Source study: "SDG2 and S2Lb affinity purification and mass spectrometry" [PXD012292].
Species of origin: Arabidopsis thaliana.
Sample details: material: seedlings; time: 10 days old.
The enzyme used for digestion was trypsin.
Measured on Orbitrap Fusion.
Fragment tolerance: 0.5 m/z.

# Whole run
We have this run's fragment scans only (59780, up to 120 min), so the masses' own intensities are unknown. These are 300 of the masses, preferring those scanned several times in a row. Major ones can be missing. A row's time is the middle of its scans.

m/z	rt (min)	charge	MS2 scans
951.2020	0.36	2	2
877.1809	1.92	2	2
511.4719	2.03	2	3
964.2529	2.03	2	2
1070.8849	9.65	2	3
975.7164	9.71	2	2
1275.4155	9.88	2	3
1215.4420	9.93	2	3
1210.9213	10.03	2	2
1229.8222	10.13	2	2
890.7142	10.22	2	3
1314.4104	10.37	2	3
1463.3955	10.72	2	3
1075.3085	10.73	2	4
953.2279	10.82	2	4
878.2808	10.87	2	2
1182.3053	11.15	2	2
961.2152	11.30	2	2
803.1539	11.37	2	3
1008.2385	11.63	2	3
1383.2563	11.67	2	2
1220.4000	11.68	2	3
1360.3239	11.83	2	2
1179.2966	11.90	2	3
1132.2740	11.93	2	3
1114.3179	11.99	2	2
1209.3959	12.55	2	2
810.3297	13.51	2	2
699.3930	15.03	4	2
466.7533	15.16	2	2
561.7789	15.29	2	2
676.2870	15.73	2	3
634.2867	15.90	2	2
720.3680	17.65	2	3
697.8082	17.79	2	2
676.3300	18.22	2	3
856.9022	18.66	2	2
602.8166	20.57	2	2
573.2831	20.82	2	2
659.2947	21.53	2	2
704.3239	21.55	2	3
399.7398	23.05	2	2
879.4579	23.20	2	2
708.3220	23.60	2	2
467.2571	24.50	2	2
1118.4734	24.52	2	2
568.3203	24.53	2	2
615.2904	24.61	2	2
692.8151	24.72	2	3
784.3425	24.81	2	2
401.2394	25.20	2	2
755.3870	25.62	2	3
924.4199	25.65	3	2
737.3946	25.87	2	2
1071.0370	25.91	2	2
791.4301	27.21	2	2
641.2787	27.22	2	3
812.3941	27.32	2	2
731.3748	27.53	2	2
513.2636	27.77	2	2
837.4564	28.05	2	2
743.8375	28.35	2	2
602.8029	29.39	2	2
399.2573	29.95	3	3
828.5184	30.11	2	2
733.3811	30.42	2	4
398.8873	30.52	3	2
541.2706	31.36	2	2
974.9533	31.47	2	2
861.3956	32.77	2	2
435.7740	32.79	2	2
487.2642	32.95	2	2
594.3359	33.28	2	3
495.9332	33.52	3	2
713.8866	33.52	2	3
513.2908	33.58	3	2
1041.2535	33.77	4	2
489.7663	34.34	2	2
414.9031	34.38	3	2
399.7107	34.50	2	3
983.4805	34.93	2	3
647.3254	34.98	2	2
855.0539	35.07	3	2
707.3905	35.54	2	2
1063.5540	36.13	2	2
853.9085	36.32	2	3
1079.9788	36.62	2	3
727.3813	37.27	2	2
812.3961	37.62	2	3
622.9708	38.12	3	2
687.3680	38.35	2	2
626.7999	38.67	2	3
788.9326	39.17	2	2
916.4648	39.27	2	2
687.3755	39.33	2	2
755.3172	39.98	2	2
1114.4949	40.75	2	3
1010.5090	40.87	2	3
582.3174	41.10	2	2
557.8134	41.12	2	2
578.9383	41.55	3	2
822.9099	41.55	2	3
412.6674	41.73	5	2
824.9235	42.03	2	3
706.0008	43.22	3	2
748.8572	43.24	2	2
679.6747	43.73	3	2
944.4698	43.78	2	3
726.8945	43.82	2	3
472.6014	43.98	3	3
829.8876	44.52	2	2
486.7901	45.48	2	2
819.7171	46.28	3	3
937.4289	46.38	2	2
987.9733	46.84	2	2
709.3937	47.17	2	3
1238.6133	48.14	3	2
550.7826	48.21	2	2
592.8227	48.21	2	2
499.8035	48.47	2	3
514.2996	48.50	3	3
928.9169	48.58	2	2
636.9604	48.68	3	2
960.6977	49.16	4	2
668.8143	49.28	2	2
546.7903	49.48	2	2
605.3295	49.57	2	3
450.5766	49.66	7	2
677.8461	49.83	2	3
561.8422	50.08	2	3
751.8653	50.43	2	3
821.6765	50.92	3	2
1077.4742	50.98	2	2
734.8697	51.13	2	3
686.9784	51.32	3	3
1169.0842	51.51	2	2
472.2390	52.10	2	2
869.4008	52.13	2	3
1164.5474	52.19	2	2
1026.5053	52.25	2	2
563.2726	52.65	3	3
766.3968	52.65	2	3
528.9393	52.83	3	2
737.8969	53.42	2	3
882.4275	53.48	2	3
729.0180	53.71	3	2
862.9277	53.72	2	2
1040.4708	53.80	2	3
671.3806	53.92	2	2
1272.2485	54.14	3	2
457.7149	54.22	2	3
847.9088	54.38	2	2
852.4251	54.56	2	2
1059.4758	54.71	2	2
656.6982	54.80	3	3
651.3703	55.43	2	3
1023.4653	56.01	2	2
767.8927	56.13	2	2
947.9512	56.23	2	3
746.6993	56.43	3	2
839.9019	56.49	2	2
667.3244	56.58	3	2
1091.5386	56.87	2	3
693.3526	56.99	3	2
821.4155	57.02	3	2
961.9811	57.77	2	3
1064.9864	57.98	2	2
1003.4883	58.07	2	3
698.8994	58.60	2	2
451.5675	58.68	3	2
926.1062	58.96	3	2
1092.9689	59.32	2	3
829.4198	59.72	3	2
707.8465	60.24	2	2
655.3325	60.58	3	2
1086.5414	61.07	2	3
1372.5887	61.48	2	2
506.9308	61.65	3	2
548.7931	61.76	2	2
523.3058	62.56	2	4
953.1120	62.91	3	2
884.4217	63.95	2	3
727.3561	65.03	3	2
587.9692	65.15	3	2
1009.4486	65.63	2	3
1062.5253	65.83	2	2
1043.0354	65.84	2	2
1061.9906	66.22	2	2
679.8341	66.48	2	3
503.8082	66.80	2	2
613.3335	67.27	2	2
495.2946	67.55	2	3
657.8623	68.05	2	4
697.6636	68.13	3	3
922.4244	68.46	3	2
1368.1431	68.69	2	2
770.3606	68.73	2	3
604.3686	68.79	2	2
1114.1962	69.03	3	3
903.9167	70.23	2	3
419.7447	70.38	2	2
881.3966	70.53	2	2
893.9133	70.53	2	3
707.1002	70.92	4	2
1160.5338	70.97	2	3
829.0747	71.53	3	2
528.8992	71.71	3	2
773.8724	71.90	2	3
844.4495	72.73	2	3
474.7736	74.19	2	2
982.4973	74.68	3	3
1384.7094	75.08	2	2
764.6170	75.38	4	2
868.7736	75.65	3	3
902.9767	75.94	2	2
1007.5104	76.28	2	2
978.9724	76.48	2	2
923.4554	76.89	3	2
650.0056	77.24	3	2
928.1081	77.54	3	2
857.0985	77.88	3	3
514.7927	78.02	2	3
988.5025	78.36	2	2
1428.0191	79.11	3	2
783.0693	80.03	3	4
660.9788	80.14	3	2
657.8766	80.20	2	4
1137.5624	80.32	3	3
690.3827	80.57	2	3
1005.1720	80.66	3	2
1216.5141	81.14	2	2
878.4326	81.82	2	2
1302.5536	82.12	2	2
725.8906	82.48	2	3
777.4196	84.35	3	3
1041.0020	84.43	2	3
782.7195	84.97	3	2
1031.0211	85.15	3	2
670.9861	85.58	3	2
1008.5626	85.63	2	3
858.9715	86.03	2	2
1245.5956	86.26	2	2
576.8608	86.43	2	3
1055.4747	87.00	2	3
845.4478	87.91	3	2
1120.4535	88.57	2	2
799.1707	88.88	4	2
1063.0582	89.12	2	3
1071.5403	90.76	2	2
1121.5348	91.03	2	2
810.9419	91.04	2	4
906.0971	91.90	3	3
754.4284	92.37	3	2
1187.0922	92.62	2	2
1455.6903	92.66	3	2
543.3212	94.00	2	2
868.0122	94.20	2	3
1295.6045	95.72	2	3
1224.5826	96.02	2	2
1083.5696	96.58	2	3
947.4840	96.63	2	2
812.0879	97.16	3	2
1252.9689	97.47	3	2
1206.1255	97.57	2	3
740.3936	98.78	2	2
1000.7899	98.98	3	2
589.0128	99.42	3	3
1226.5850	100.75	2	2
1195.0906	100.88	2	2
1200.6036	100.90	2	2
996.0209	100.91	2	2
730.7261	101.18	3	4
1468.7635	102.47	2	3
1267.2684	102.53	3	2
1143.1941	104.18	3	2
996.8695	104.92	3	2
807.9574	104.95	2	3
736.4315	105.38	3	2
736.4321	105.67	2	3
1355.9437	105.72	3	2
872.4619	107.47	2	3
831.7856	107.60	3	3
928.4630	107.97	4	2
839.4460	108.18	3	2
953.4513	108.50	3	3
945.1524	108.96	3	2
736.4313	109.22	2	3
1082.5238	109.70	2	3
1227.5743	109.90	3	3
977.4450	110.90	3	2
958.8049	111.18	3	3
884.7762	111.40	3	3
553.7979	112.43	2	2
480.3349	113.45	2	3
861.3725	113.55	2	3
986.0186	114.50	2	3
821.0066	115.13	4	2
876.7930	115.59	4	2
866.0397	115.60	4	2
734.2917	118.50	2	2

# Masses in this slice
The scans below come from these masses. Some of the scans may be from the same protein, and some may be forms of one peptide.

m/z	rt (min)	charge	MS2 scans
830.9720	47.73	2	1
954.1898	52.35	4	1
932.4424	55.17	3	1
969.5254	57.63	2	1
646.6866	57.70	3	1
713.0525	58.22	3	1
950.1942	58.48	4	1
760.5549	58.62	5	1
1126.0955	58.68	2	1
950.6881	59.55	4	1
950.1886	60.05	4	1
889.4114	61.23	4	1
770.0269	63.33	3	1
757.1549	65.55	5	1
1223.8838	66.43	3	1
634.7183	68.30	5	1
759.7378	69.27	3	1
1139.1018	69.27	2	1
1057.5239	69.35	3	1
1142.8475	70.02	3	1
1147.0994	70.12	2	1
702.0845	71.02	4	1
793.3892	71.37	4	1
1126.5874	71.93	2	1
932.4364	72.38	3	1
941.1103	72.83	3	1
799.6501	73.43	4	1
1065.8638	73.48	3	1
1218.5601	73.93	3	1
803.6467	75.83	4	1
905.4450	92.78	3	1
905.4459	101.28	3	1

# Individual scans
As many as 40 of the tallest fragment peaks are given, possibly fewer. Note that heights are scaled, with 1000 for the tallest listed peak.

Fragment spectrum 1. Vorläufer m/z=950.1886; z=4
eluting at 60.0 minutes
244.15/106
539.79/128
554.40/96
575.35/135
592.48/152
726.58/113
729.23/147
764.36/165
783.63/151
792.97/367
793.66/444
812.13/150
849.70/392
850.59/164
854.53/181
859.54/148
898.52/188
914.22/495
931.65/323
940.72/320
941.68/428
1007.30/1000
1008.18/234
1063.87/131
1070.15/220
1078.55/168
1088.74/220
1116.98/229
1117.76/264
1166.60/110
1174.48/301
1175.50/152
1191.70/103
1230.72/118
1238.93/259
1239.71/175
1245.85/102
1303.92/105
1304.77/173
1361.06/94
Annotation:
1007.30: y20^2
914.22: y18^2
849.70: y17^2
792.97: y16^2
931.65: b8
1174.48: y23^2
1238.93: y24^2
1116.98: y22^2
1088.74: y21^2
898.52: y8
1078.55: b9
592.48: b5
783.63: b13^2
812.13: b14^2
729.23: y14^2
575.35: b5-NH3
539.79: b9^2
726.58: b12^2
244.15: b2
1191.70: b10
554.40: y4
1361.06: y26^2
Potential peptides:
1. DKYANPEIM[Oxidation]IMENGYGEELGASDSVAVGTADHNRK	0.90
2. DKYANPEIMIM[Oxidation]ENGYGEELGASDSVAVGTADHNRK	0.05
Source protein: Beta-glucosidase 23 (BGLU23, Q9SR37)

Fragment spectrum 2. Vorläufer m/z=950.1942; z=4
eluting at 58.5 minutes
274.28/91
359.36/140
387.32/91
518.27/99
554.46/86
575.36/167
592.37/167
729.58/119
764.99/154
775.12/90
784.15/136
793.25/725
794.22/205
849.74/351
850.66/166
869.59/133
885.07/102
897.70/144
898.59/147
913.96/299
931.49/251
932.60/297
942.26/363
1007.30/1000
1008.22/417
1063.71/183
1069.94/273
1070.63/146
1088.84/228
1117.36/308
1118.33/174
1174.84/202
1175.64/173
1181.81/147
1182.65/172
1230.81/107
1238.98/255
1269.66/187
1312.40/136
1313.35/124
Same precursor as scan 1, but 2 min earlier. A modification may sit on another residue here, which would move the fragments between the two sites. Shared peaks include scan 1's y8, y16^2, y17^2, y18^2, y20^2, y21^2, y22^2 and y24^2.
Annotation:
1007.30: y20^2
793.25: y16^2
849.74: y17^2
1117.36: y22^2
913.96: y18^2
1069.94: y30^3
1238.98: y24^2
931.49: b8
1088.84: y21^2
575.36: b5-NH3
592.37: b5
898.59: y8
1312.40: y25^2
554.46: y4
Potential peptides:
1. DKYANPEIMIM[Oxidation]ENGYGEELGASDSVAVGTADHNRK	0.65
2. DKYANPEIM[Oxidation]IMENGYGEELGASDSVAVGTADHNRK	0.20
Source protein: Beta-glucosidase 23 (BGLU23, Q9SR37)

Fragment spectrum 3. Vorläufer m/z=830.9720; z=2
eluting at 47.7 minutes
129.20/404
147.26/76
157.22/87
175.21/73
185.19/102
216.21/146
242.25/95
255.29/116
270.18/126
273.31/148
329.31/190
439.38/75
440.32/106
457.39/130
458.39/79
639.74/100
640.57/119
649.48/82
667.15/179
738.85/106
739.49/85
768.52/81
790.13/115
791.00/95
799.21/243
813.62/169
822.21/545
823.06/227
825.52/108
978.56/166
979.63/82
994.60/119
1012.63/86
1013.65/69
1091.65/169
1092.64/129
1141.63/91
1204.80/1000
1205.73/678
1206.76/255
Annotation:
1204.80: y11
1205.73: y11+i
822.21: precursor-H2O^2
329.31: b4
667.15: y12^2
457.39: b5
994.60: y9
738.85: y14^2
440.32: b5-NH3
185.19: b2
242.25: b3
157.22: a2 or y1-H2O
649.48: b7-H2O
768.52: b8
439.38: b5-H2O
175.21: y1
Potential peptides:
1. AIGSKPLTAALNVYSR	0.99
Source protein: Beta-glucosidase 23 (BGLU23, Q9SR37)

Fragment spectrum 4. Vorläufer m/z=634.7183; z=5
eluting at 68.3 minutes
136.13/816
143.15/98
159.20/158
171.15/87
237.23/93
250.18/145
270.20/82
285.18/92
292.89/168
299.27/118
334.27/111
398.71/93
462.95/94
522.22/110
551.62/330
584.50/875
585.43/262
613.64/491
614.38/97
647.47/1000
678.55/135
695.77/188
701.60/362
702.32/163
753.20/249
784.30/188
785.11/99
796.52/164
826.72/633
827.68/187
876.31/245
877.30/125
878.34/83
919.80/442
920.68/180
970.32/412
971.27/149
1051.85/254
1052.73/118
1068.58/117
Annotation:
647.47: y17^3
584.50: y5
136.13: immonium Y
826.72: y14^2
613.64: y16^3
919.80: y16^2
970.32: y17^2
701.60: y18^3
551.62: y14^3
585.43: y5+i
1051.85: y18^2
753.20: y13^2
876.31: y15^2
292.89: y5^2
796.52: y7
159.20: b2
678.55: b7
1068.58: b10
522.22: b5
462.95: y8^2
Potential peptides:
1. ASTDFVGLNYYTSVFSNHLEKPDPSKPR	0.99
Source protein: Beta-glucosidase 23 (BGLU23, Q9SR37)

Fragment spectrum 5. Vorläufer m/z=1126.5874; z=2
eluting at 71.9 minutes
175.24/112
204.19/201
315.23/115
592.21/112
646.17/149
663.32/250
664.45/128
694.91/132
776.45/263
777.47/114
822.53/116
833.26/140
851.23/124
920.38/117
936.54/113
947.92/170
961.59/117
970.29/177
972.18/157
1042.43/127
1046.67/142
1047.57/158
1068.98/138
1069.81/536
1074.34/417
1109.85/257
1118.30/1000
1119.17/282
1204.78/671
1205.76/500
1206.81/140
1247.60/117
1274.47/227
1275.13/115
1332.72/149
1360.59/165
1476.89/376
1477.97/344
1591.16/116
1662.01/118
Relative to scan 3, this peptide measures about 591.23 Da heavier. The peaks in common include that scan's y1 and y11. Shifted by that mass: that scan's b2 to 776.45 (b7 here), b4 to 920.38 (b9 here).
Annotation:
1204.78: y11
1205.76: y11+i
1476.89: y14
1477.97: y14+i
776.45: b7
663.32: b6
646.17: b6-NH3
1332.72: y12
1068.98: y20^2
664.45: b6+i
920.38: b9
822.53: y7
315.23: b3
777.47: b7+i
175.24: y1
592.21: b5
Potential peptides:
1. N[Deamidated]AQNYAIGSKPLTAALNVYSR	0.85
2. NAQ[Deamidated]NYAIGSKPLTAALNVYSR	0.05
3. NAQN[Deamidated]YAIGSKPLTAALNVYSR	0.05
Source protein: Beta-glucosidase 23 (BGLU23, Q9SR37)

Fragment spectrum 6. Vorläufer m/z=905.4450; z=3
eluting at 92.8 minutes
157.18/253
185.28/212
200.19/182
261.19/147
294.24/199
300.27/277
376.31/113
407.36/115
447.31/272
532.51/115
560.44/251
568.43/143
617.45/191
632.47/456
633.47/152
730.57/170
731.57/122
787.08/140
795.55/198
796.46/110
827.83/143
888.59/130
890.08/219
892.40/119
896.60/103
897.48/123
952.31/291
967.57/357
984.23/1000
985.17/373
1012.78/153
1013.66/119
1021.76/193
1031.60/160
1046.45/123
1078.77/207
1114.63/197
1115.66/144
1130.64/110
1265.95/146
Annotation:
984.23: y16-H2O^2
632.47: y5
967.57: y8
300.27: b3
447.31: b4
157.18: a2
560.44: b5
185.28: b2
294.24: y2
795.55: y6
1114.63: y9
1021.76: y17^2
730.57: b7
1012.78: y17-H2O^2
633.47: y5+i
1265.95: y21^2
1115.66: y9+i
892.40: y15^2 or y7-H2O
407.36: y3
796.46: y6+i
Potential peptides:
1. ALDFILGW[Oxidation]HLDTTTFGDYPQIM[Oxidation]K	0.50
2. ALDFILGWH[Oxidation]LDTTTFGDYPQIM[Oxidation]K	0.15
Source protein: Beta-glucosidase 23 (BGLU23, Q9SR37), if the peptide is right

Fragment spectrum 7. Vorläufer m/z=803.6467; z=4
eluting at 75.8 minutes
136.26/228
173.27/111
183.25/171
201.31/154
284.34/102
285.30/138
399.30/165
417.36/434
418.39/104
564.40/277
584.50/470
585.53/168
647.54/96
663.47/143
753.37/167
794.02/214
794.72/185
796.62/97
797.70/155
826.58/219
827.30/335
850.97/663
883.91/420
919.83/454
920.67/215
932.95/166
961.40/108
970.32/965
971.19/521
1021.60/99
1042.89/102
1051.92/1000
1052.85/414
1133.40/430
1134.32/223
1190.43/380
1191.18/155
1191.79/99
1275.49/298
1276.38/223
Relative to scan 4, the neutral mass is about 42.00 Da heavier. The peaks in common include scan 4's y5, y7, y13^2, y14^2, y16^2, y17^2 and y18^2. Shifted by that mass: that scan's b2 to 201.31, b5 to 564.40.
Annotation:
1051.92: y18^2
970.32: y17^2
584.50: y5
919.83: y16^2
417.36: b4
1133.40: y19^2
883.91: y23^3
1190.43: y20^2
1275.49: y22^2
564.40: b5
136.26: immonium Y
826.58: y14^2
794.02: y20^3
183.25: b2-H2O
585.53: y5+i
753.37: y13^2
932.95: y24^3
201.31: b2
663.47: b6
173.27: a2
418.39: b4+i
284.34: b3-H2O
1042.89: y18-H2O^2
796.62: y7
Potential peptides:
1. [Acetyl]-ASTDFVGLNYYTSVFSNHLEKPDPSKPR	0.85
Source protein: Beta-glucosidase 23 (BGLU23, Q9SR37)

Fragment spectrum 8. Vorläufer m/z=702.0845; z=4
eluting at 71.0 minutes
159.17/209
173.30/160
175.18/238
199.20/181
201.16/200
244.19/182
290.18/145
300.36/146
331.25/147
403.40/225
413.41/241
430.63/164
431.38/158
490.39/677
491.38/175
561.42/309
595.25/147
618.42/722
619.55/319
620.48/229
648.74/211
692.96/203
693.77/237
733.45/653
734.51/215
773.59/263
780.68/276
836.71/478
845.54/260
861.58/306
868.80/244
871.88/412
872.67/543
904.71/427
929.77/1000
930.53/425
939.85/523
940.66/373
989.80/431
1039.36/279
Annotation:
929.77: b17^2
618.42: y6
490.39: y4
733.45: y7
836.71: b15^2
871.88: b16^2
619.55: y6+i
561.42: y5
861.58: y8
773.59: b8
175.18: y1
403.40: y3
734.51: y7+i
159.17: immonium W
491.38: y4+i
290.18: y2
Potential peptides:
1. [Delta:H(2)C(2)]-IGIAHSPAWFEAHDLADSQDGASIDR	0.75
Source protein: Beta-glucosidase 23 (BGLU23, Q9SR37), if the peptide is right

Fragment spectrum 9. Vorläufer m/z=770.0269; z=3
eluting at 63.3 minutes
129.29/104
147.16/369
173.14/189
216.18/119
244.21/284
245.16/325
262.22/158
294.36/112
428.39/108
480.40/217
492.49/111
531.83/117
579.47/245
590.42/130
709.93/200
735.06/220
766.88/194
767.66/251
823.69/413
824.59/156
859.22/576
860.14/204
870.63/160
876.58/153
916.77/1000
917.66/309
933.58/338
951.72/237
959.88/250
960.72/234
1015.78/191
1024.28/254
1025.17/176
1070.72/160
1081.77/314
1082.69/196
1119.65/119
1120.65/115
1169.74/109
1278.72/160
Annotation:
916.77: b17^2
859.22: b16^2
823.69: b15^2
147.16: y2
933.58: b9
1081.77: b20^2
244.21: y3-H2O
1024.28: b19^2
959.88: b18^2
579.47: b6
766.88: b14^2
262.22: y3
492.49: b5
Potential peptides:
1. IGIAHSPAWFEAHDLADSQDGA	0.90
Source protein: Beta-glucosidase 23 (BGLU23, Q9SR37)

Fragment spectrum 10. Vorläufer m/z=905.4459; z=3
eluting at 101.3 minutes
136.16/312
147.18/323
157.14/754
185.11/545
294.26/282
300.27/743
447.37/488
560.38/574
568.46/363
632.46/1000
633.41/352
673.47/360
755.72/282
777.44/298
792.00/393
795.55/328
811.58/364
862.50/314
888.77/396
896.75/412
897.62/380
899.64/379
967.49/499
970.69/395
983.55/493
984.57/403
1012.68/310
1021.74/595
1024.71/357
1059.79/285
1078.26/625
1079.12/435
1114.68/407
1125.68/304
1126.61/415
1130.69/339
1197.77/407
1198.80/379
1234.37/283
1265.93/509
Annotation:
632.46: y5
157.14: a2
300.27: b3
1078.26: y18^2
1021.74: y17^2
560.38: b5
185.11: b2
1265.93: y21^2
967.49: y8
447.37: b4
1114.68: y9
899.64: precursor-H2O^3
673.47: b6
633.41: y5+i
795.55: y6
147.18: y1
136.16: immonium Y
777.44: y6-H2O
294.26: y2
Potential peptides:
1. ALDFILGW[Oxidation]HLDTTTFGDYPQIM[Oxidation]K	0.35
2. ALDFILGWH[Oxidation]LDTTTFGDYPQIM[Oxidation]K	0.35
Source protein: Beta-glucosidase 23 (BGLU23, Q9SR37), if the peptide is right

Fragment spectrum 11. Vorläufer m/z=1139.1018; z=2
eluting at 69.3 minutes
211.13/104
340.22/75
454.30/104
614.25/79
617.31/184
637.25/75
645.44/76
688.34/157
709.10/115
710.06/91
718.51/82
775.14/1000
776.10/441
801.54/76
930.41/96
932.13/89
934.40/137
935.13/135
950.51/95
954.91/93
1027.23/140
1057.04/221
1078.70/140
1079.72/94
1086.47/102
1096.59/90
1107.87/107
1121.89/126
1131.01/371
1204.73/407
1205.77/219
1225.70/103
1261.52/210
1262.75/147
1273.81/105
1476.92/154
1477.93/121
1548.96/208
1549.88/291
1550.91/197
Annotation:
1204.73: y11
1131.01: precursor-NH3^2
1205.77: y11+i
617.31: b5
688.34: b6
1476.92: y14
1477.93: y14+i
1107.87: y10
454.30: b4
801.54: b7
340.22: b3
Potential peptides:
1. [Delta:H(2)C(2)]-NAQNYAIGSKPLTAALNVYSR	0.35
Source protein: Beta-glucosidase 23 (BGLU23, Q9SR37), if the peptide is right

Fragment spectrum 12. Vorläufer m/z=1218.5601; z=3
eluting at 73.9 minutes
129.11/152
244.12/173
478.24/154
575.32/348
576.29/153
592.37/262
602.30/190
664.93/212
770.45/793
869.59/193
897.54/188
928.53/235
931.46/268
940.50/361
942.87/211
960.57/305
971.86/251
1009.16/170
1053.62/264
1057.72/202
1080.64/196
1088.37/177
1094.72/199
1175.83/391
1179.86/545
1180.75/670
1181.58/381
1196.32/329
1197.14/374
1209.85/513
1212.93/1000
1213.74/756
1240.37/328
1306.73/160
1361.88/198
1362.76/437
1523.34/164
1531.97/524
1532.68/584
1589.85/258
Relative to scan 1, this peptide measures about 144.07 Da lighter. Shared peaks include scan 1's b2, b5 and b8.
Annotation:
1212.93: precursor-H2O^3
770.45: y7
1531.97: y29^2
1175.83: b10
940.50: y9
575.32: b5-NH3
1240.37: y24^2
931.46: b8
592.37: b5
1589.85: b14-NH3
664.93: y13^2
942.87: y19^2
869.59: y8
244.12: b2
1306.73: b11
478.24: b4
576.29: b5-NH3+i
Potential peptides:
1. DKYANPEIMIMENGYGEELGASDSVAVGTADHNR	0.90
Source protein: Beta-glucosidase 23 (BGLU23, Q9SR37)

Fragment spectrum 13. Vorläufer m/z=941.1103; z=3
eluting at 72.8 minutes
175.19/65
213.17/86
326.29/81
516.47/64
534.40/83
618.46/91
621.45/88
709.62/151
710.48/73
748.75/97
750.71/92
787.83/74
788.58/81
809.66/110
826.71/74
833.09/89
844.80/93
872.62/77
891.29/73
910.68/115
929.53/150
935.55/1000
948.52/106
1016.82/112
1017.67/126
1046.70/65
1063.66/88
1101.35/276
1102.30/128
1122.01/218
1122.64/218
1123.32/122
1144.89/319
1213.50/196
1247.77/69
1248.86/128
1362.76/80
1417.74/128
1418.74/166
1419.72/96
Annotation:
935.55: precursor-H2O^3
1144.89: y21^2
1101.35: y20^2
1122.64: b10
1122.01: b21-H2O^2
1213.50: y22^2
1248.86: y23^2
1016.82: y18^2
948.52: y9
844.80: b15^2
750.71: y14^2
618.46: y6
833.09: y23^3
621.45: b6
1063.66: y10
213.17: b2
534.40: b5
326.29: b3
1362.76: y13
787.83: b14^2
1247.77: y12
175.19: y1
1046.70: y10-NH3
516.47: b5-H2O
Potential peptides:
1. [Acetyl]-IGIAHSPAWFEAHDLADSQDGASIDR	0.85
Source protein: Beta-glucosidase 23 (BGLU23, Q9SR37)

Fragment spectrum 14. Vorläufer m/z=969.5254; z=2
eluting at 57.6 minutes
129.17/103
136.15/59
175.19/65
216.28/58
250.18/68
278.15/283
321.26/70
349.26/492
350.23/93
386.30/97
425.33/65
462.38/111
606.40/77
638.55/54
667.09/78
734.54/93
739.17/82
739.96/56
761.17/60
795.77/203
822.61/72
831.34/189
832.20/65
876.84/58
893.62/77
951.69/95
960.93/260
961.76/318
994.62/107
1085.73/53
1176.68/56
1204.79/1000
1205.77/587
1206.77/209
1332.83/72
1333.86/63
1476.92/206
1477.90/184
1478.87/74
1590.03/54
Compared with scan 3, the neutral mass is about 277.11 Da heavier. Shared peaks include that scan's y1, y9, y11, y12^2 and y14^2. Shifted by that mass: that scan's b2 to 462.38 (b4 here), b4 to 606.40 (b6 here), b5 to 734.54 (b7 here).
Annotation:
1204.79: y11
1205.77: y11+i
349.26: b3
278.15: b2
960.93: precursor-H2O^2
1476.92: y14
795.77: y15^2
831.34: y16^2 or b8
1477.90: y14+i
462.38: b4
994.62: y9
734.54: b7
350.23: b3+i
739.17: y14^2
667.09: y12^2
606.40: b6
893.62: y8
1332.83: y12
822.61: y7
321.26: a3
250.18: a2
175.19: y1
425.33: y3
1333.86: y12+i
136.15: immonium Y
1590.03: y15
638.55: y5
Potential peptides:
1. NYAIGSKPLTAALNVYSR	0.99
Source protein: Beta-glucosidase 23 (BGLU23, Q9SR37)

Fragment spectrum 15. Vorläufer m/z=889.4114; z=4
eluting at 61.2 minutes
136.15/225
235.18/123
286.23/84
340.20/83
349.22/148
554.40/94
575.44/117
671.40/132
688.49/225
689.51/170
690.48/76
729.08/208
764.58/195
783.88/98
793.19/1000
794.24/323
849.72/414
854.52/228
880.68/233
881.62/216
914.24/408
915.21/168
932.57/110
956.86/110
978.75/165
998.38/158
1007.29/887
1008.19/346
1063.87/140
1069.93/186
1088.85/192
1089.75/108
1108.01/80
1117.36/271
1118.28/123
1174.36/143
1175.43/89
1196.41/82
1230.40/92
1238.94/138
Relative to scan 1, this peptide measures about 243.11 Da lighter. Recurring here: that scan's y16^2, y17^2, y18^2, y20^2, y21^2, y22^2, y23^2 and y24^2. Moved by the same mass: that scan's b5 to 349.22 (b3 here), b8 to 688.49 (b6 here).
Annotation:
793.19: y16^2
1007.29: y20^2
849.72: y17^2
914.24: y18^2
1117.36: y22^2
136.15: immonium Y
688.49: b6
729.08: y14^2
764.58: y15^2
1088.85: y21^2
978.75: y19^2
349.22: b3
1174.36: y23^2
1238.94: y24^2
671.40: b6-NH3
235.18: b2
575.44: b5
932.57: b8
783.88: y16-H2O^2
554.40: y4
286.23: y2-NH3
1108.01: y22-H2O^2
Potential peptides:
1. YANPEIMIM[Oxidation]ENGYGEELGASDSVAVGTADHNRK	0.75
2. YANPEIM[Oxidation]IMENGYGEELGASDSVAVGTADHNRK	0.20
Source protein: Beta-glucosidase 23 (BGLU23, Q9SR37)

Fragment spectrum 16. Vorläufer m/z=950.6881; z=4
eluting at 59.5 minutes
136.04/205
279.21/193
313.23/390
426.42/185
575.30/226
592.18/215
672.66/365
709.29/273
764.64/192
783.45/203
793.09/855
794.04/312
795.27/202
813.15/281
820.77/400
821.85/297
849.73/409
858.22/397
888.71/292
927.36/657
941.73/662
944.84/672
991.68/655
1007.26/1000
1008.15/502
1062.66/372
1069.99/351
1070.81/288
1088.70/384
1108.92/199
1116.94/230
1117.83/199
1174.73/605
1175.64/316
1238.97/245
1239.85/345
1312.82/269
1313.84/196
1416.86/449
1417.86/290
Annotation:
1007.26: y20^2
793.09: y16^2
1174.73: y23^2
849.73: y17^2
1088.70: y21^2
1062.66: b9
1069.99: y30^3
1312.82: y25^2
1238.97: y24^2
1116.94: y22^2
575.30: b5-NH3
592.18: b5
136.04: immonium Y
783.45: y23^3
764.64: y15^2
Potential peptides:
1. DKYANPEIMIM[Oxidation]EN[Deamidated]GYGEELGASDSVAVGTADHNRK as its M+1 isotope	0.70
2. DKYANPEIMIM[Oxidation]ENGYGEELGASDSVAVGTADHN[Deamidated]RK as its M+1 isotope	0.20
Source protein: Beta-glucosidase 23 (BGLU23, Q9SR37)

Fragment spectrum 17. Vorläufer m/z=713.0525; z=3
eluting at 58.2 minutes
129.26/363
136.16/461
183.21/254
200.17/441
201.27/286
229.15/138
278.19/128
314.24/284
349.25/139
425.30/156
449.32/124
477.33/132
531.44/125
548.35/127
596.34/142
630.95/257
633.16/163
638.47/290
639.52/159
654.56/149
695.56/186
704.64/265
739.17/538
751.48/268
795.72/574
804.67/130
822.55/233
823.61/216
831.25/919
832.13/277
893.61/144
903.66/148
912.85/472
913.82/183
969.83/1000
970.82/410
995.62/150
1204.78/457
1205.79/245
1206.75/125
Against scan 14, the neutral mass is about 199.10 Da heavier. Recurring here: scan 14's y3, y5, y7, y8, y11, y14^2 and y15^2. Moved by the same mass: that scan's b2 to 477.33 (b4 here), b3 to 548.35 (b5 here).
Annotation:
969.83: y18^2
831.25: y16^2
795.72: y15^2
739.17: y14^2
912.85: y17^2
136.16: immonium Y
1204.78: y11
200.17: b2
638.47: y5
314.24: b3
751.48: y6
183.21: b2-NH3
1205.79: y11+i
822.55: y7
639.52: y5+i
425.30: y3
903.66: y17-H2O^2
893.61: y8
477.33: b4
548.35: b5
449.32: a4
Potential peptides:
1. AQNYAIGSKPLTAALNVYSR	0.99
Source protein: Beta-glucosidase 23 (BGLU23, Q9SR37)

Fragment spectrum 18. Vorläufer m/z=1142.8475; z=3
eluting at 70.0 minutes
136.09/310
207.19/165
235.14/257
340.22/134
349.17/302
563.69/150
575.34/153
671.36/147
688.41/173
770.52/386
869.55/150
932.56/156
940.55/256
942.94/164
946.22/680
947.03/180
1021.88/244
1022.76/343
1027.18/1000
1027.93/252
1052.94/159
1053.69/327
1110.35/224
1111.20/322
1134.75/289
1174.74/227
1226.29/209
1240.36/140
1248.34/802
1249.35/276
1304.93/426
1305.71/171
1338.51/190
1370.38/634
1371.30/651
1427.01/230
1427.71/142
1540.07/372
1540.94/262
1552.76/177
Against scan 12, this peptide measures about 227.14 Da lighter. Shared peaks include scan 12's y7, y8, y9 and y19^2.
Annotation:
1027.18: y29^3
1248.34: y24^2
1370.38: y26^2
1304.93: y25^2
770.52: y7
1540.07: y29^2
136.09: immonium Y
349.17: b3
235.14: b2
940.55: y9
1427.01: y27^2
1174.74: y23^2
1110.35: y22^2
1552.76: y16-NH3
688.41: b6
207.19: a2
942.94: y19^2
1052.94: y21^2
932.56: b8
575.34: b5
869.55: y8
563.69: y11^2
671.36: b6-NH3
Potential peptides:
1. YANPEIMIM[Oxidation]ENGYGEELGASDSVAVGTADHNR	0.85
Source protein: Beta-glucosidase 23 (BGLU23, Q9SR37)

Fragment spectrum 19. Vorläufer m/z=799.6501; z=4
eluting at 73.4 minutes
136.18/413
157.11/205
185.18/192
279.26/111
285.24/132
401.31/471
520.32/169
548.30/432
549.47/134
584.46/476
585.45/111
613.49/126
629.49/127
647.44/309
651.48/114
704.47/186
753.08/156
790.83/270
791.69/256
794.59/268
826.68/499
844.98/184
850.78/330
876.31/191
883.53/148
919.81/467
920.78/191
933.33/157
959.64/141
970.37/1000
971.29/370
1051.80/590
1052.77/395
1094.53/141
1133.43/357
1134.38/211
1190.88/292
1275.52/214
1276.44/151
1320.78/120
Compared with scan 4, this peptide measures about 26.02 Da heavier. Shared peaks include scan 4's y5, y13^2, y14^2, y15^2, y16^2, y16^3, y17^2 and y18^2. Moved by the same mass: scan 4's b2 to 185.18, b5 to 548.30, b7 to 704.47, b10 to 1094.53.
Annotation:
970.37: y17^2
1051.80: y18^2
826.68: y14^2
584.46: y5
401.31: b4
919.81: y16^2
548.30: b5
136.18: immonium Y
1133.43: y19^2
850.78: y22^3
647.44: b6
1275.52: y22^2
185.18: b2
876.31: y15^2
704.47: b7
520.32: a5
753.08: y13^2
883.53: y23^3
1094.53: b10
549.47: b5+i
629.49: b6-H2O or b11^2
613.49: y16^3
585.45: y5+i
Potential peptides:
1. [Delta:H(2)C(2)]-ASTDFVGLNYYTSVFSNHLEKPDPSKPR	0.80
Source protein: Beta-glucosidase 23 (BGLU23, Q9SR37), if the peptide is right

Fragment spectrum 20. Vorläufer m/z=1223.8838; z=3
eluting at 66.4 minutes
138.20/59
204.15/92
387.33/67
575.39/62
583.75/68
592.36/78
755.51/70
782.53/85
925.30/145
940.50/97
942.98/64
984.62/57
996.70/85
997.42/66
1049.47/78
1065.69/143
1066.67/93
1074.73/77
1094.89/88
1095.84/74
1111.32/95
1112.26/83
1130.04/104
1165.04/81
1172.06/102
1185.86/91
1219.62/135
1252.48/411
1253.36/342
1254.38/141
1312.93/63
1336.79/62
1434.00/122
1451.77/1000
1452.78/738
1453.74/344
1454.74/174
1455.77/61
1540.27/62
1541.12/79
Annotation:
1451.77: b12
1452.78: b12+i
940.50: y9
204.15: b3^2
1185.86: y33^3
592.36: b5
942.98: y19^2
575.39: b5-NH3
Potential peptides:
1. DKYANPEIM[Oxidation]IMENGYGEELGASDSVAVGTADHNR	0.45
2. DKYANPEIMIM[Oxidation]ENGYGEELGASDSVAVGTADHNR	0.15
Source protein: Beta-glucosidase 23 (BGLU23, Q9SR37), if the peptide is right

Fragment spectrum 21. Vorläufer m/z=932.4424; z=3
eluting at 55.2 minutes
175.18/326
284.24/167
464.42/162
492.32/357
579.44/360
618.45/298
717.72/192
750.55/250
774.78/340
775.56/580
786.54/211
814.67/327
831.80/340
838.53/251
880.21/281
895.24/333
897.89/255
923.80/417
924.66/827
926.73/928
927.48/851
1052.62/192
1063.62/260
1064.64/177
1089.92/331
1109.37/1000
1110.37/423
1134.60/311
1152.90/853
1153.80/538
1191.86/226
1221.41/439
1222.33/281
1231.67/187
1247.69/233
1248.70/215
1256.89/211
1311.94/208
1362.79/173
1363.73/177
Compared with scan 13, the neutral mass is about 26.00 Da lighter. Recurring here: that scan's y1, y6, y10, y12, y13 and y14^2. Shifted by that mass, divided by the ion's charge: scan 13's b14^2 to 774.78, b15^2 to 831.80.
Annotation:
1109.37: y20^2
926.73: precursor-H2O^3
1152.90: y21^2
924.66: b17^2
1221.41: y22^2
579.44: b6
492.32: b5
774.78: b14^2
831.80: b15^2
895.24: y25^3
1089.92: b20^2
814.67: y22^3
175.18: y1
1134.60: y11
618.45: y6
1063.62: y10
838.53: y23^3
750.55: y14^2
1247.69: y12
1248.70: y12+i
1256.89: y23^2
717.72: b13^2
1363.73: y13+i
1064.64: y10+i
1362.79: y13
284.24: b3
464.42: a5
Potential peptides:
1. IGIAHSPAW[Oxidation]FEAHDLADSQDGASIDR	0.60
2. IGIAHSP[Oxidation]AWFEAHDLADSQDGASIDR	0.25
Source protein: Beta-glucosidase 23 (BGLU23, Q9SR37)

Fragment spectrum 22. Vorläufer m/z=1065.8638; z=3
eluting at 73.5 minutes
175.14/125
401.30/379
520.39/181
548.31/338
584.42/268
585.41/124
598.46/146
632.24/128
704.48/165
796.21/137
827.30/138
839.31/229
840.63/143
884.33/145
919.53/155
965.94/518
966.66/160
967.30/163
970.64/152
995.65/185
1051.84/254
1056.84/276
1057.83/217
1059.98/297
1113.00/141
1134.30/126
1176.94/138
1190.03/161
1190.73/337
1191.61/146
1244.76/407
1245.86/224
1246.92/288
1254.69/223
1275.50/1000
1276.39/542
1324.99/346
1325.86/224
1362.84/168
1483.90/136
Annotation:
1275.50: y22^2
401.30: b4
1324.99: y23^2
548.31: b5
1059.98: precursor-H2O^3
1246.92: y21^2
584.42: y5
1051.84: y18^2
520.39: a5
704.48: b7
1190.03: y20^2
919.53: y16^2
175.14: y1
585.41: y5+i
Potential peptides:
1. [Delta:H(2)C(2)]-ASTDFVGLNYYTSVFSNHLEKPDPSKPR	0.35
Source protein: Beta-glucosidase 23 (BGLU23, Q9SR37), if the peptide is right

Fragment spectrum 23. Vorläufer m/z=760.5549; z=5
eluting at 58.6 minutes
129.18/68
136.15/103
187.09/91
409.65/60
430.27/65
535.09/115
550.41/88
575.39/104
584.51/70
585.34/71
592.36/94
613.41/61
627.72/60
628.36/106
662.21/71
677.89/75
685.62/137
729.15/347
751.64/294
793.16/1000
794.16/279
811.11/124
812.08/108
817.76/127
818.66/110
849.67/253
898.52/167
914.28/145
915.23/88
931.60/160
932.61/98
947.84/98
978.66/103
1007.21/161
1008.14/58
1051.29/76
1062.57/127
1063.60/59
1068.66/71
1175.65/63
Annotation:
793.16: y16^2
729.15: y14^2
849.67: y17^2
898.52: y8
1007.21: y20^2
931.60: b8
914.28: y18^2
685.62: y13^2
1062.57: b9
535.09: y10^2
575.39: b5-NH3 or y11-H2O^2
978.66: y19^2
136.15: immonium Y
932.61: b8+i
592.36: b5
1051.29: b18^2
1068.66: y10
584.51: y11^2
129.18: y1-H2O
1175.65: b10
409.65: b7^2
1063.60: b9+i
Potential peptides:
1. DKYANPEIMIM[Oxidation]ENGYGEELGASDSVAVGTADHNRK as its M+1 isotope	0.90
Source protein: Beta-glucosidase 23 (BGLU23, Q9SR37)

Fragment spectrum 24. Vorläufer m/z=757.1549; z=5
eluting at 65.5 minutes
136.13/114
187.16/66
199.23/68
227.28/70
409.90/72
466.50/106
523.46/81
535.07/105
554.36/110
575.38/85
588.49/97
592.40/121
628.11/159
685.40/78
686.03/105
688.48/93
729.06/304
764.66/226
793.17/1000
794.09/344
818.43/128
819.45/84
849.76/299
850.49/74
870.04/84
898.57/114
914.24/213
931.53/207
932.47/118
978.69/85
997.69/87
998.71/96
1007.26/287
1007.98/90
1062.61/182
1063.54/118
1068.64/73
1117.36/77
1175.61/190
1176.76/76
Relative to scan 1, the neutral mass is about 15.99 Da lighter. Recurring here: scan 1's b8, y4, y8, y14^2, y16^2, y17^2, y20^2 and y22^2. Moved by the same mass: scan 1's b9 to 1062.61, b10 to 1175.61.
Annotation:
793.17: y16^2
729.06: y14^2
849.76: y17^2
1007.26: y20^2
764.66: y15^2
914.24: y18^2 or b16^2
931.53: b8
1175.61: b10
1062.61: b9
628.11: y12^2
818.43: b7
592.40: b5
1063.54: b9+i
932.47: b8+i
898.57: y8
136.13: immonium Y
554.36: y4
466.50: b8^2
535.07: y10^2
588.49: b10^2
997.69: y9
575.38: b5-NH3 or y11-H2O^2
978.69: y19^2 or b17^2
819.45: b7+i
870.04: y25^3
685.40: y13^2
1117.36: y22^2
1176.76: b10+i
1068.64: y10
409.90: b7^2
227.28: b2-NH3
Potential peptides:
1. DKYANPEIMIMENGYGEELGASDSVAVGTADHNRK	0.99
Source protein: Beta-glucosidase 23 (BGLU23, Q9SR37)

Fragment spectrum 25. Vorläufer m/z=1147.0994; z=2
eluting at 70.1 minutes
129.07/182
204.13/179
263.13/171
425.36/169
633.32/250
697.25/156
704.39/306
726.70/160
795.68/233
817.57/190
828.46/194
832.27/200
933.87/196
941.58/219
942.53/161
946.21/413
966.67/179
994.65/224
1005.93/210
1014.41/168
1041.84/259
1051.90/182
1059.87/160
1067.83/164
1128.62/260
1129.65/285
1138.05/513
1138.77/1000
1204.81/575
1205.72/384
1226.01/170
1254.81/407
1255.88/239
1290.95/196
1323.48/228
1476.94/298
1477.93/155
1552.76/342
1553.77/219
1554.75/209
Annotation: -
Potential peptides: not identified

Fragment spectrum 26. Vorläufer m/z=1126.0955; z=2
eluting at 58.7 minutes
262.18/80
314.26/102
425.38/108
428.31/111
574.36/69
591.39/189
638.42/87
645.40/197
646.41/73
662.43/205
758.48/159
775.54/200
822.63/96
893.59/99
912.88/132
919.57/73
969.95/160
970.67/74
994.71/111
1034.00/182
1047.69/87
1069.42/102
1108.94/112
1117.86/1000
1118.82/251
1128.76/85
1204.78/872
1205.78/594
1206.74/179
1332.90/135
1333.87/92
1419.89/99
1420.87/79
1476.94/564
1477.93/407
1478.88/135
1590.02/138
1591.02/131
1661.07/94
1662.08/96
Compared with scan 5, this peptide measures about 0.98 Da lighter. Shared peaks include scan 5's y7, y11, y12, y14 and y20^2.
Annotation:
1204.78: y11
1205.78: y11+i
1476.94: y14
1477.93: y14+i
662.43: b6
775.54: b7
645.40: b6-NH3
591.39: b5
1034.00: y19^2
969.95: y18^2
758.48: b7-NH3
1590.02: y15
1332.90: y12
912.88: y17^2
1591.02: y15+i
994.71: y9
428.31: b4
425.38: y3
314.26: b3
1069.42: y20^2
893.59: y8
1419.89: y13
1662.08: y16+i
822.63: y7
1661.07: y16
1333.87: y12+i
1047.69: b10
638.42: y5
262.18: y2
1420.87: y13+i
919.57: b9
646.41: b6-NH3+i
574.36: b5-NH3
Potential peptides:
1. NAQNYAIGSKPLTAALNVYSR	0.99
Source protein: Beta-glucosidase 23 (BGLU23, Q9SR37)

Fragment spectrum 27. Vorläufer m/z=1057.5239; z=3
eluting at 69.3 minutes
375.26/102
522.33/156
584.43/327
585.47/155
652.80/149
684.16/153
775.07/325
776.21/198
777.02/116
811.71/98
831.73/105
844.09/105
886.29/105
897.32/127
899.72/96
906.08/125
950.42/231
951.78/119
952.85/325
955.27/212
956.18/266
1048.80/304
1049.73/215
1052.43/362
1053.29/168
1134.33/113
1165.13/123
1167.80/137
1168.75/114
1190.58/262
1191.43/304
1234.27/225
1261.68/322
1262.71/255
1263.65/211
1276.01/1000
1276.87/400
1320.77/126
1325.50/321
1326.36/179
Annotation:
1276.01: y22^2
1052.43: y18^2
584.43: y5
1325.50: y23^2
1190.58: y20^2
522.33: b5
585.47: y5+i
375.26: b4
Potential peptides:
1. ASTDFVGLNYYTSVFSN[Deamidated]HLEKPDPSKPR	0.35
2. ASTDFVGLN[Deamidated]YYTSVFSNHLEKPDPSKPR	0.20
Source protein: Beta-glucosidase 23 (BGLU23, Q9SR37), if the peptide is right

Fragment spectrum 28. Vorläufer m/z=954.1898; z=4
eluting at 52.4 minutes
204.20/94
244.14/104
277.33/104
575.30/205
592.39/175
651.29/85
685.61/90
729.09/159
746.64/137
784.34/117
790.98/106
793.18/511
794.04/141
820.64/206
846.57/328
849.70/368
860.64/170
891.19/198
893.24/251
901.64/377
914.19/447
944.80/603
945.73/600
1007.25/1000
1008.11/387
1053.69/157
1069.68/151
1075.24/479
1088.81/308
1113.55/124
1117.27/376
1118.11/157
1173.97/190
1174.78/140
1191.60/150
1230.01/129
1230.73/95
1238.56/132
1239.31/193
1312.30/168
Relative to scan 1, the neutral mass is about 16.00 Da heavier. Shared peaks include that scan's y14^2, y16^2, y17^2, y18^2, y20^2, y21^2, y22^2 and y24^2.
Annotation:
1007.25: y20^2
793.18: y16^2
1075.24: y30^3
914.19: y18^2
901.64: b15^2
1117.27: y22^2
849.70: y17^2
1088.81: y21^2
575.30: b5-NH3
1173.97: y23^2
592.39: b5
1312.30: y25^2
729.09: y14^2
1191.60: b10
1238.56: y24^2
244.14: b2
204.20: b3^2
685.61: y13^2
651.29: y5-H2O
Potential peptides:
1. DKYANPEIM[Oxidation]IM[Oxidation]ENGYGEELGASDSVAVGTADHNRK	0.90
Source protein: Beta-glucosidase 23 (BGLU23, Q9SR37)

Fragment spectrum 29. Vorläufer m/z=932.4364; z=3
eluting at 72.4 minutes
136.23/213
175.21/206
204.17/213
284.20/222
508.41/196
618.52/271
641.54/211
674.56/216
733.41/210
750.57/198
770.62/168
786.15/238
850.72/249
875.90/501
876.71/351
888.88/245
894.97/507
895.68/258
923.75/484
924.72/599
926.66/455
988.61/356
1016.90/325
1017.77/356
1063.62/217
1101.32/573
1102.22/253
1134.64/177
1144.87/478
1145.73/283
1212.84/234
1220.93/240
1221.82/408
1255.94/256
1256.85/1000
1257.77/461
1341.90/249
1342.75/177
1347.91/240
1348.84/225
Compared with scan 13, the neutral mass is about 26.02 Da lighter. Recurring here: scan 13's y1, y6, y10, y14^2, y18^2, y20^2 and y21^2. Shifted by that mass: scan 13's b5 to 508.41.
Annotation:
1256.85: y23^2
924.72: b17^2
1101.32: y20^2
894.97: y25^3
875.90: y24^3
923.75: y17^2
1144.87: y21^2
926.66: precursor-H2O^3
1016.90: y18^2
618.52: y6
1341.90: y25^2
850.72: y16^2
1220.93: y22^2
786.15: y15^2
284.20: b3
1063.62: y10
733.41: y7
175.21: y1
750.57: y14^2
508.41: b5
1134.64: y11
Potential peptides:
1. IGIAH[Oxidation]SPAWFEAHDLADSQDGASIDR	0.85
Source protein: Beta-glucosidase 23 (BGLU23, Q9SR37)

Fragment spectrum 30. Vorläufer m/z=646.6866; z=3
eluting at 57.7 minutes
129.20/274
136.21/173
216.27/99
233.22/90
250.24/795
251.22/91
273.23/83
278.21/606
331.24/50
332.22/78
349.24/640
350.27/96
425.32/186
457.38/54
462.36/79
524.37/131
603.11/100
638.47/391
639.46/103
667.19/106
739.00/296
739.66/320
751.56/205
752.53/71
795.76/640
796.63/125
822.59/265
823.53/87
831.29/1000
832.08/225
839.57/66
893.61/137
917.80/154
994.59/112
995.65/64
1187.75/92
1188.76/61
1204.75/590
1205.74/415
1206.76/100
The same neutral mass as scan 14, at another charge and at about the same time. Recurring here: that scan's y5, y7, y8, y9, y11, y12^2, y14^2 and y15^2.
Annotation:
831.29: y16^2
250.24: a2
349.24: b3
795.76: y15^2
278.21: b2
1204.75: y11
1205.74: y11+i
638.47: y5
739.00: y14^2
822.59: y7
751.56: y6
425.32: y3
136.21: immonium Y
893.61: y8
524.37: y4
994.59: y9
667.19: y12^2
639.46: y5+i
603.11: y11^2
350.27: b3+i
1187.75: b12
823.53: y7+i
462.36: b4
332.22: b3-NH3
752.53: y6+i
995.65: y9+i
1188.76: b12+i
331.24: b3-H2O
Potential peptides:
1. NYAIGSKPLTAALNVYSR	0.99
Source protein: Beta-glucosidase 23 (BGLU23, Q9SR37)

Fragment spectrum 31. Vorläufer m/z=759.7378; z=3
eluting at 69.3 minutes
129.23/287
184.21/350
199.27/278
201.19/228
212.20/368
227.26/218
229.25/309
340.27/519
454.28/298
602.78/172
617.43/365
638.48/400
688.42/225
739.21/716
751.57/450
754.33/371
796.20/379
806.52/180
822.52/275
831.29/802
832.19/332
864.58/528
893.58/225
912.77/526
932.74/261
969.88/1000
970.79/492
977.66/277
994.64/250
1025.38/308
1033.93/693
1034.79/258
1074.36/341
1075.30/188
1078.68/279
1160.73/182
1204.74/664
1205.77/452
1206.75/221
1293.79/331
Against scan 26, the neutral mass is about 26.02 Da heavier. Recurring here: that scan's y5, y7, y8, y9, y11, y17^2, y18^2 and y19^2. Moved by the same mass: that scan's b3 to 340.27, b4 to 454.28, b5 to 617.43, b6 to 688.42.
Annotation:
969.88: y18^2
831.29: y16^2
739.21: y14^2
1033.93: y19^2
1204.74: y11
912.77: y17^2
340.27: b3
1205.77: y11+i
751.57: y6
638.48: y5
212.20: b2
617.43: b5
184.21: a2
454.28: b4
977.66: y9-NH3
822.52: y7
994.64: y9
688.42: b6
893.58: y8
602.78: y11^2 or y17-H2O^3
Potential peptides:
1. [Delta:H(2)C(2)]-NAQNYAIGSKPLTAALNVYSR	0.90
Source protein: Beta-glucosidase 23 (BGLU23, Q9SR37)

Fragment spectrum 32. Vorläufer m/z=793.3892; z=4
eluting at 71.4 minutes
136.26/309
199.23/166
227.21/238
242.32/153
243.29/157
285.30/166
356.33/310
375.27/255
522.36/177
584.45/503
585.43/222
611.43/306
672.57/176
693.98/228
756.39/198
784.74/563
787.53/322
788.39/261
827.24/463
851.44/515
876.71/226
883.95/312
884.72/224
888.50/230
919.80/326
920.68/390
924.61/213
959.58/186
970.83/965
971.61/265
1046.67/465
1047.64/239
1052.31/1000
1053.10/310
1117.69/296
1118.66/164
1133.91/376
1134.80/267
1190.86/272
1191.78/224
Relative to scan 4, the neutral mass is about 0.97 Da heavier. The peaks in common include that scan's b5, y5, y15^2, y16^2 and y18^2.
Annotation:
1052.31: y18^2
970.83: y17^2
584.45: y5
827.24: y14^2
1133.91: y19^2
919.80: y16^2
883.95: y23^3
136.26: immonium Y
1190.86: y20^2
375.27: b4
888.50: b9-NH3
876.71: y15^2
585.43: y5+i
924.61: y8
756.39: y19^3
522.36: b5
242.32: b3-H2O
Potential peptides:
1. ASTDFVGLNYYTSVFSN[Deamidated]HLEKPDPSKPR	0.80
Source protein: Beta-glucosidase 23 (BGLU23, Q9SR37), if the peptide is right

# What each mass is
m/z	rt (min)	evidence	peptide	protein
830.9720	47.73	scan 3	AIGSKPLTAALNVYSR	BGLU23
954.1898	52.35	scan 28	DKYANPEIM[Oxidation]IM[Oxidation]ENGYGEELGASDSVAVGTADHNRK	BGLU23
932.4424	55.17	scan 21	IGIAHSPAW[Oxidation]FEAHDLADSQDGASIDR (site uncertain)	BGLU23
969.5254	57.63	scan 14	NYAIGSKPLTAALNVYSR	BGLU23
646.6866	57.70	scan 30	NYAIGSKPLTAALNVYSR	BGLU23
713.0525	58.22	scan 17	AQNYAIGSKPLTAALNVYSR	BGLU23
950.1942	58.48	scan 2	DKYANPEIMIM[Oxidation]ENGYGEELGASDSVAVGTADHNRK (site uncertain)	BGLU23
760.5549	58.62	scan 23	DKYANPEIMIM[Oxidation]ENGYGEELGASDSVAVGTADHNRK as its M+1 isotope	BGLU23
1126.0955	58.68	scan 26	NAQNYAIGSKPLTAALNVYSR	BGLU23
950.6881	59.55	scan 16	DKYANPEIMIM[Oxidation]EN[Deamidated]GYGEELGASDSVAVGTADHNRK as its M+1 isotope (uncertain)	BGLU23
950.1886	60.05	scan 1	DKYANPEIM[Oxidation]IMENGYGEELGASDSVAVGTADHNRK (site uncertain)	BGLU23
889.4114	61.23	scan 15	YANPEIMIM[Oxidation]ENGYGEELGASDSVAVGTADHNRK (site uncertain)	BGLU23
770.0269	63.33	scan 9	IGIAHSPAWFEAHDLADSQDGA	BGLU23
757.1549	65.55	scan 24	DKYANPEIMIMENGYGEELGASDSVAVGTADHNRK	BGLU23
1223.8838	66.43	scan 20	DKYANPEIM[Oxidation]IMENGYGEELGASDSVAVGTADHNR (only a guess)	BGLU23, if the peptide is right
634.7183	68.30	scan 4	ASTDFVGLNYYTSVFSNHLEKPDPSKPR	BGLU23
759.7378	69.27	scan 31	[Delta:H(2)C(2)]-NAQNYAIGSKPLTAALNVYSR	BGLU23
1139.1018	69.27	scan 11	[Delta:H(2)C(2)]-NAQNYAIGSKPLTAALNVYSR (only a guess)	BGLU23, if the peptide is right
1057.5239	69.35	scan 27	ASTDFVGLNYYTSVFSN[Deamidated]HLEKPDPSKPR (only a guess)	BGLU23, if the peptide is right
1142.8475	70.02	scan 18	YANPEIMIM[Oxidation]ENGYGEELGASDSVAVGTADHNR	BGLU23
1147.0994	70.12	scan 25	no label	-
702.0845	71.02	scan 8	[Delta:H(2)C(2)]-IGIAHSPAWFEAHDLADSQDGASIDR (uncertain)	BGLU23, if the peptide is right
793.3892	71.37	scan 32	ASTDFVGLNYYTSVFSN[Deamidated]HLEKPDPSKPR (uncertain)	BGLU23, if the peptide is right
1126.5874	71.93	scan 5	N[Deamidated]AQNYAIGSKPLTAALNVYSR (site uncertain)	BGLU23
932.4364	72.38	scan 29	IGIAH[Oxidation]SPAWFEAHDLADSQDGASIDR	BGLU23
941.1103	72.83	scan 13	[Acetyl]-IGIAHSPAWFEAHDLADSQDGASIDR	BGLU23
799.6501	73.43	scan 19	[Delta:H(2)C(2)]-ASTDFVGLNYYTSVFSNHLEKPDPSKPR (uncertain)	BGLU23, if the peptide is right
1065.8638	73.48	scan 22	[Delta:H(2)C(2)]-ASTDFVGLNYYTSVFSNHLEKPDPSKPR (only a guess)	BGLU23, if the peptide is right
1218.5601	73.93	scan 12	DKYANPEIMIMENGYGEELGASDSVAVGTADHNR	BGLU23
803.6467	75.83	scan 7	[Acetyl]-ASTDFVGLNYYTSVFSNHLEKPDPSKPR	BGLU23
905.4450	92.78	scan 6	ALDFILGW[Oxidation]HLDTTTFGDYPQIM[Oxidation]K (only a guess)	BGLU23, if the peptide is right
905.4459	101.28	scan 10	ALDFILGW[Oxidation]HLDTTTFGDYPQIM[Oxidation]K (only a guess)	BGLU23, if the peptide is right

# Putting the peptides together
- Scans 1, 2, 3, 4, 5, 7, 9, 12, 13, 14, 15, 16, 17, 18, 21, 23, 24, 26, 28, 29, 30 and 31: 11 peptides of Beta-glucosidase 23 (BGLU23, Q9SR37). These scans cover residues 268-293, 336-363, 376-396 and 407-441 of its 524 residues. Scans 6, 8, 10, 11, 19, 20, 22, 27 and 32 may belong here too.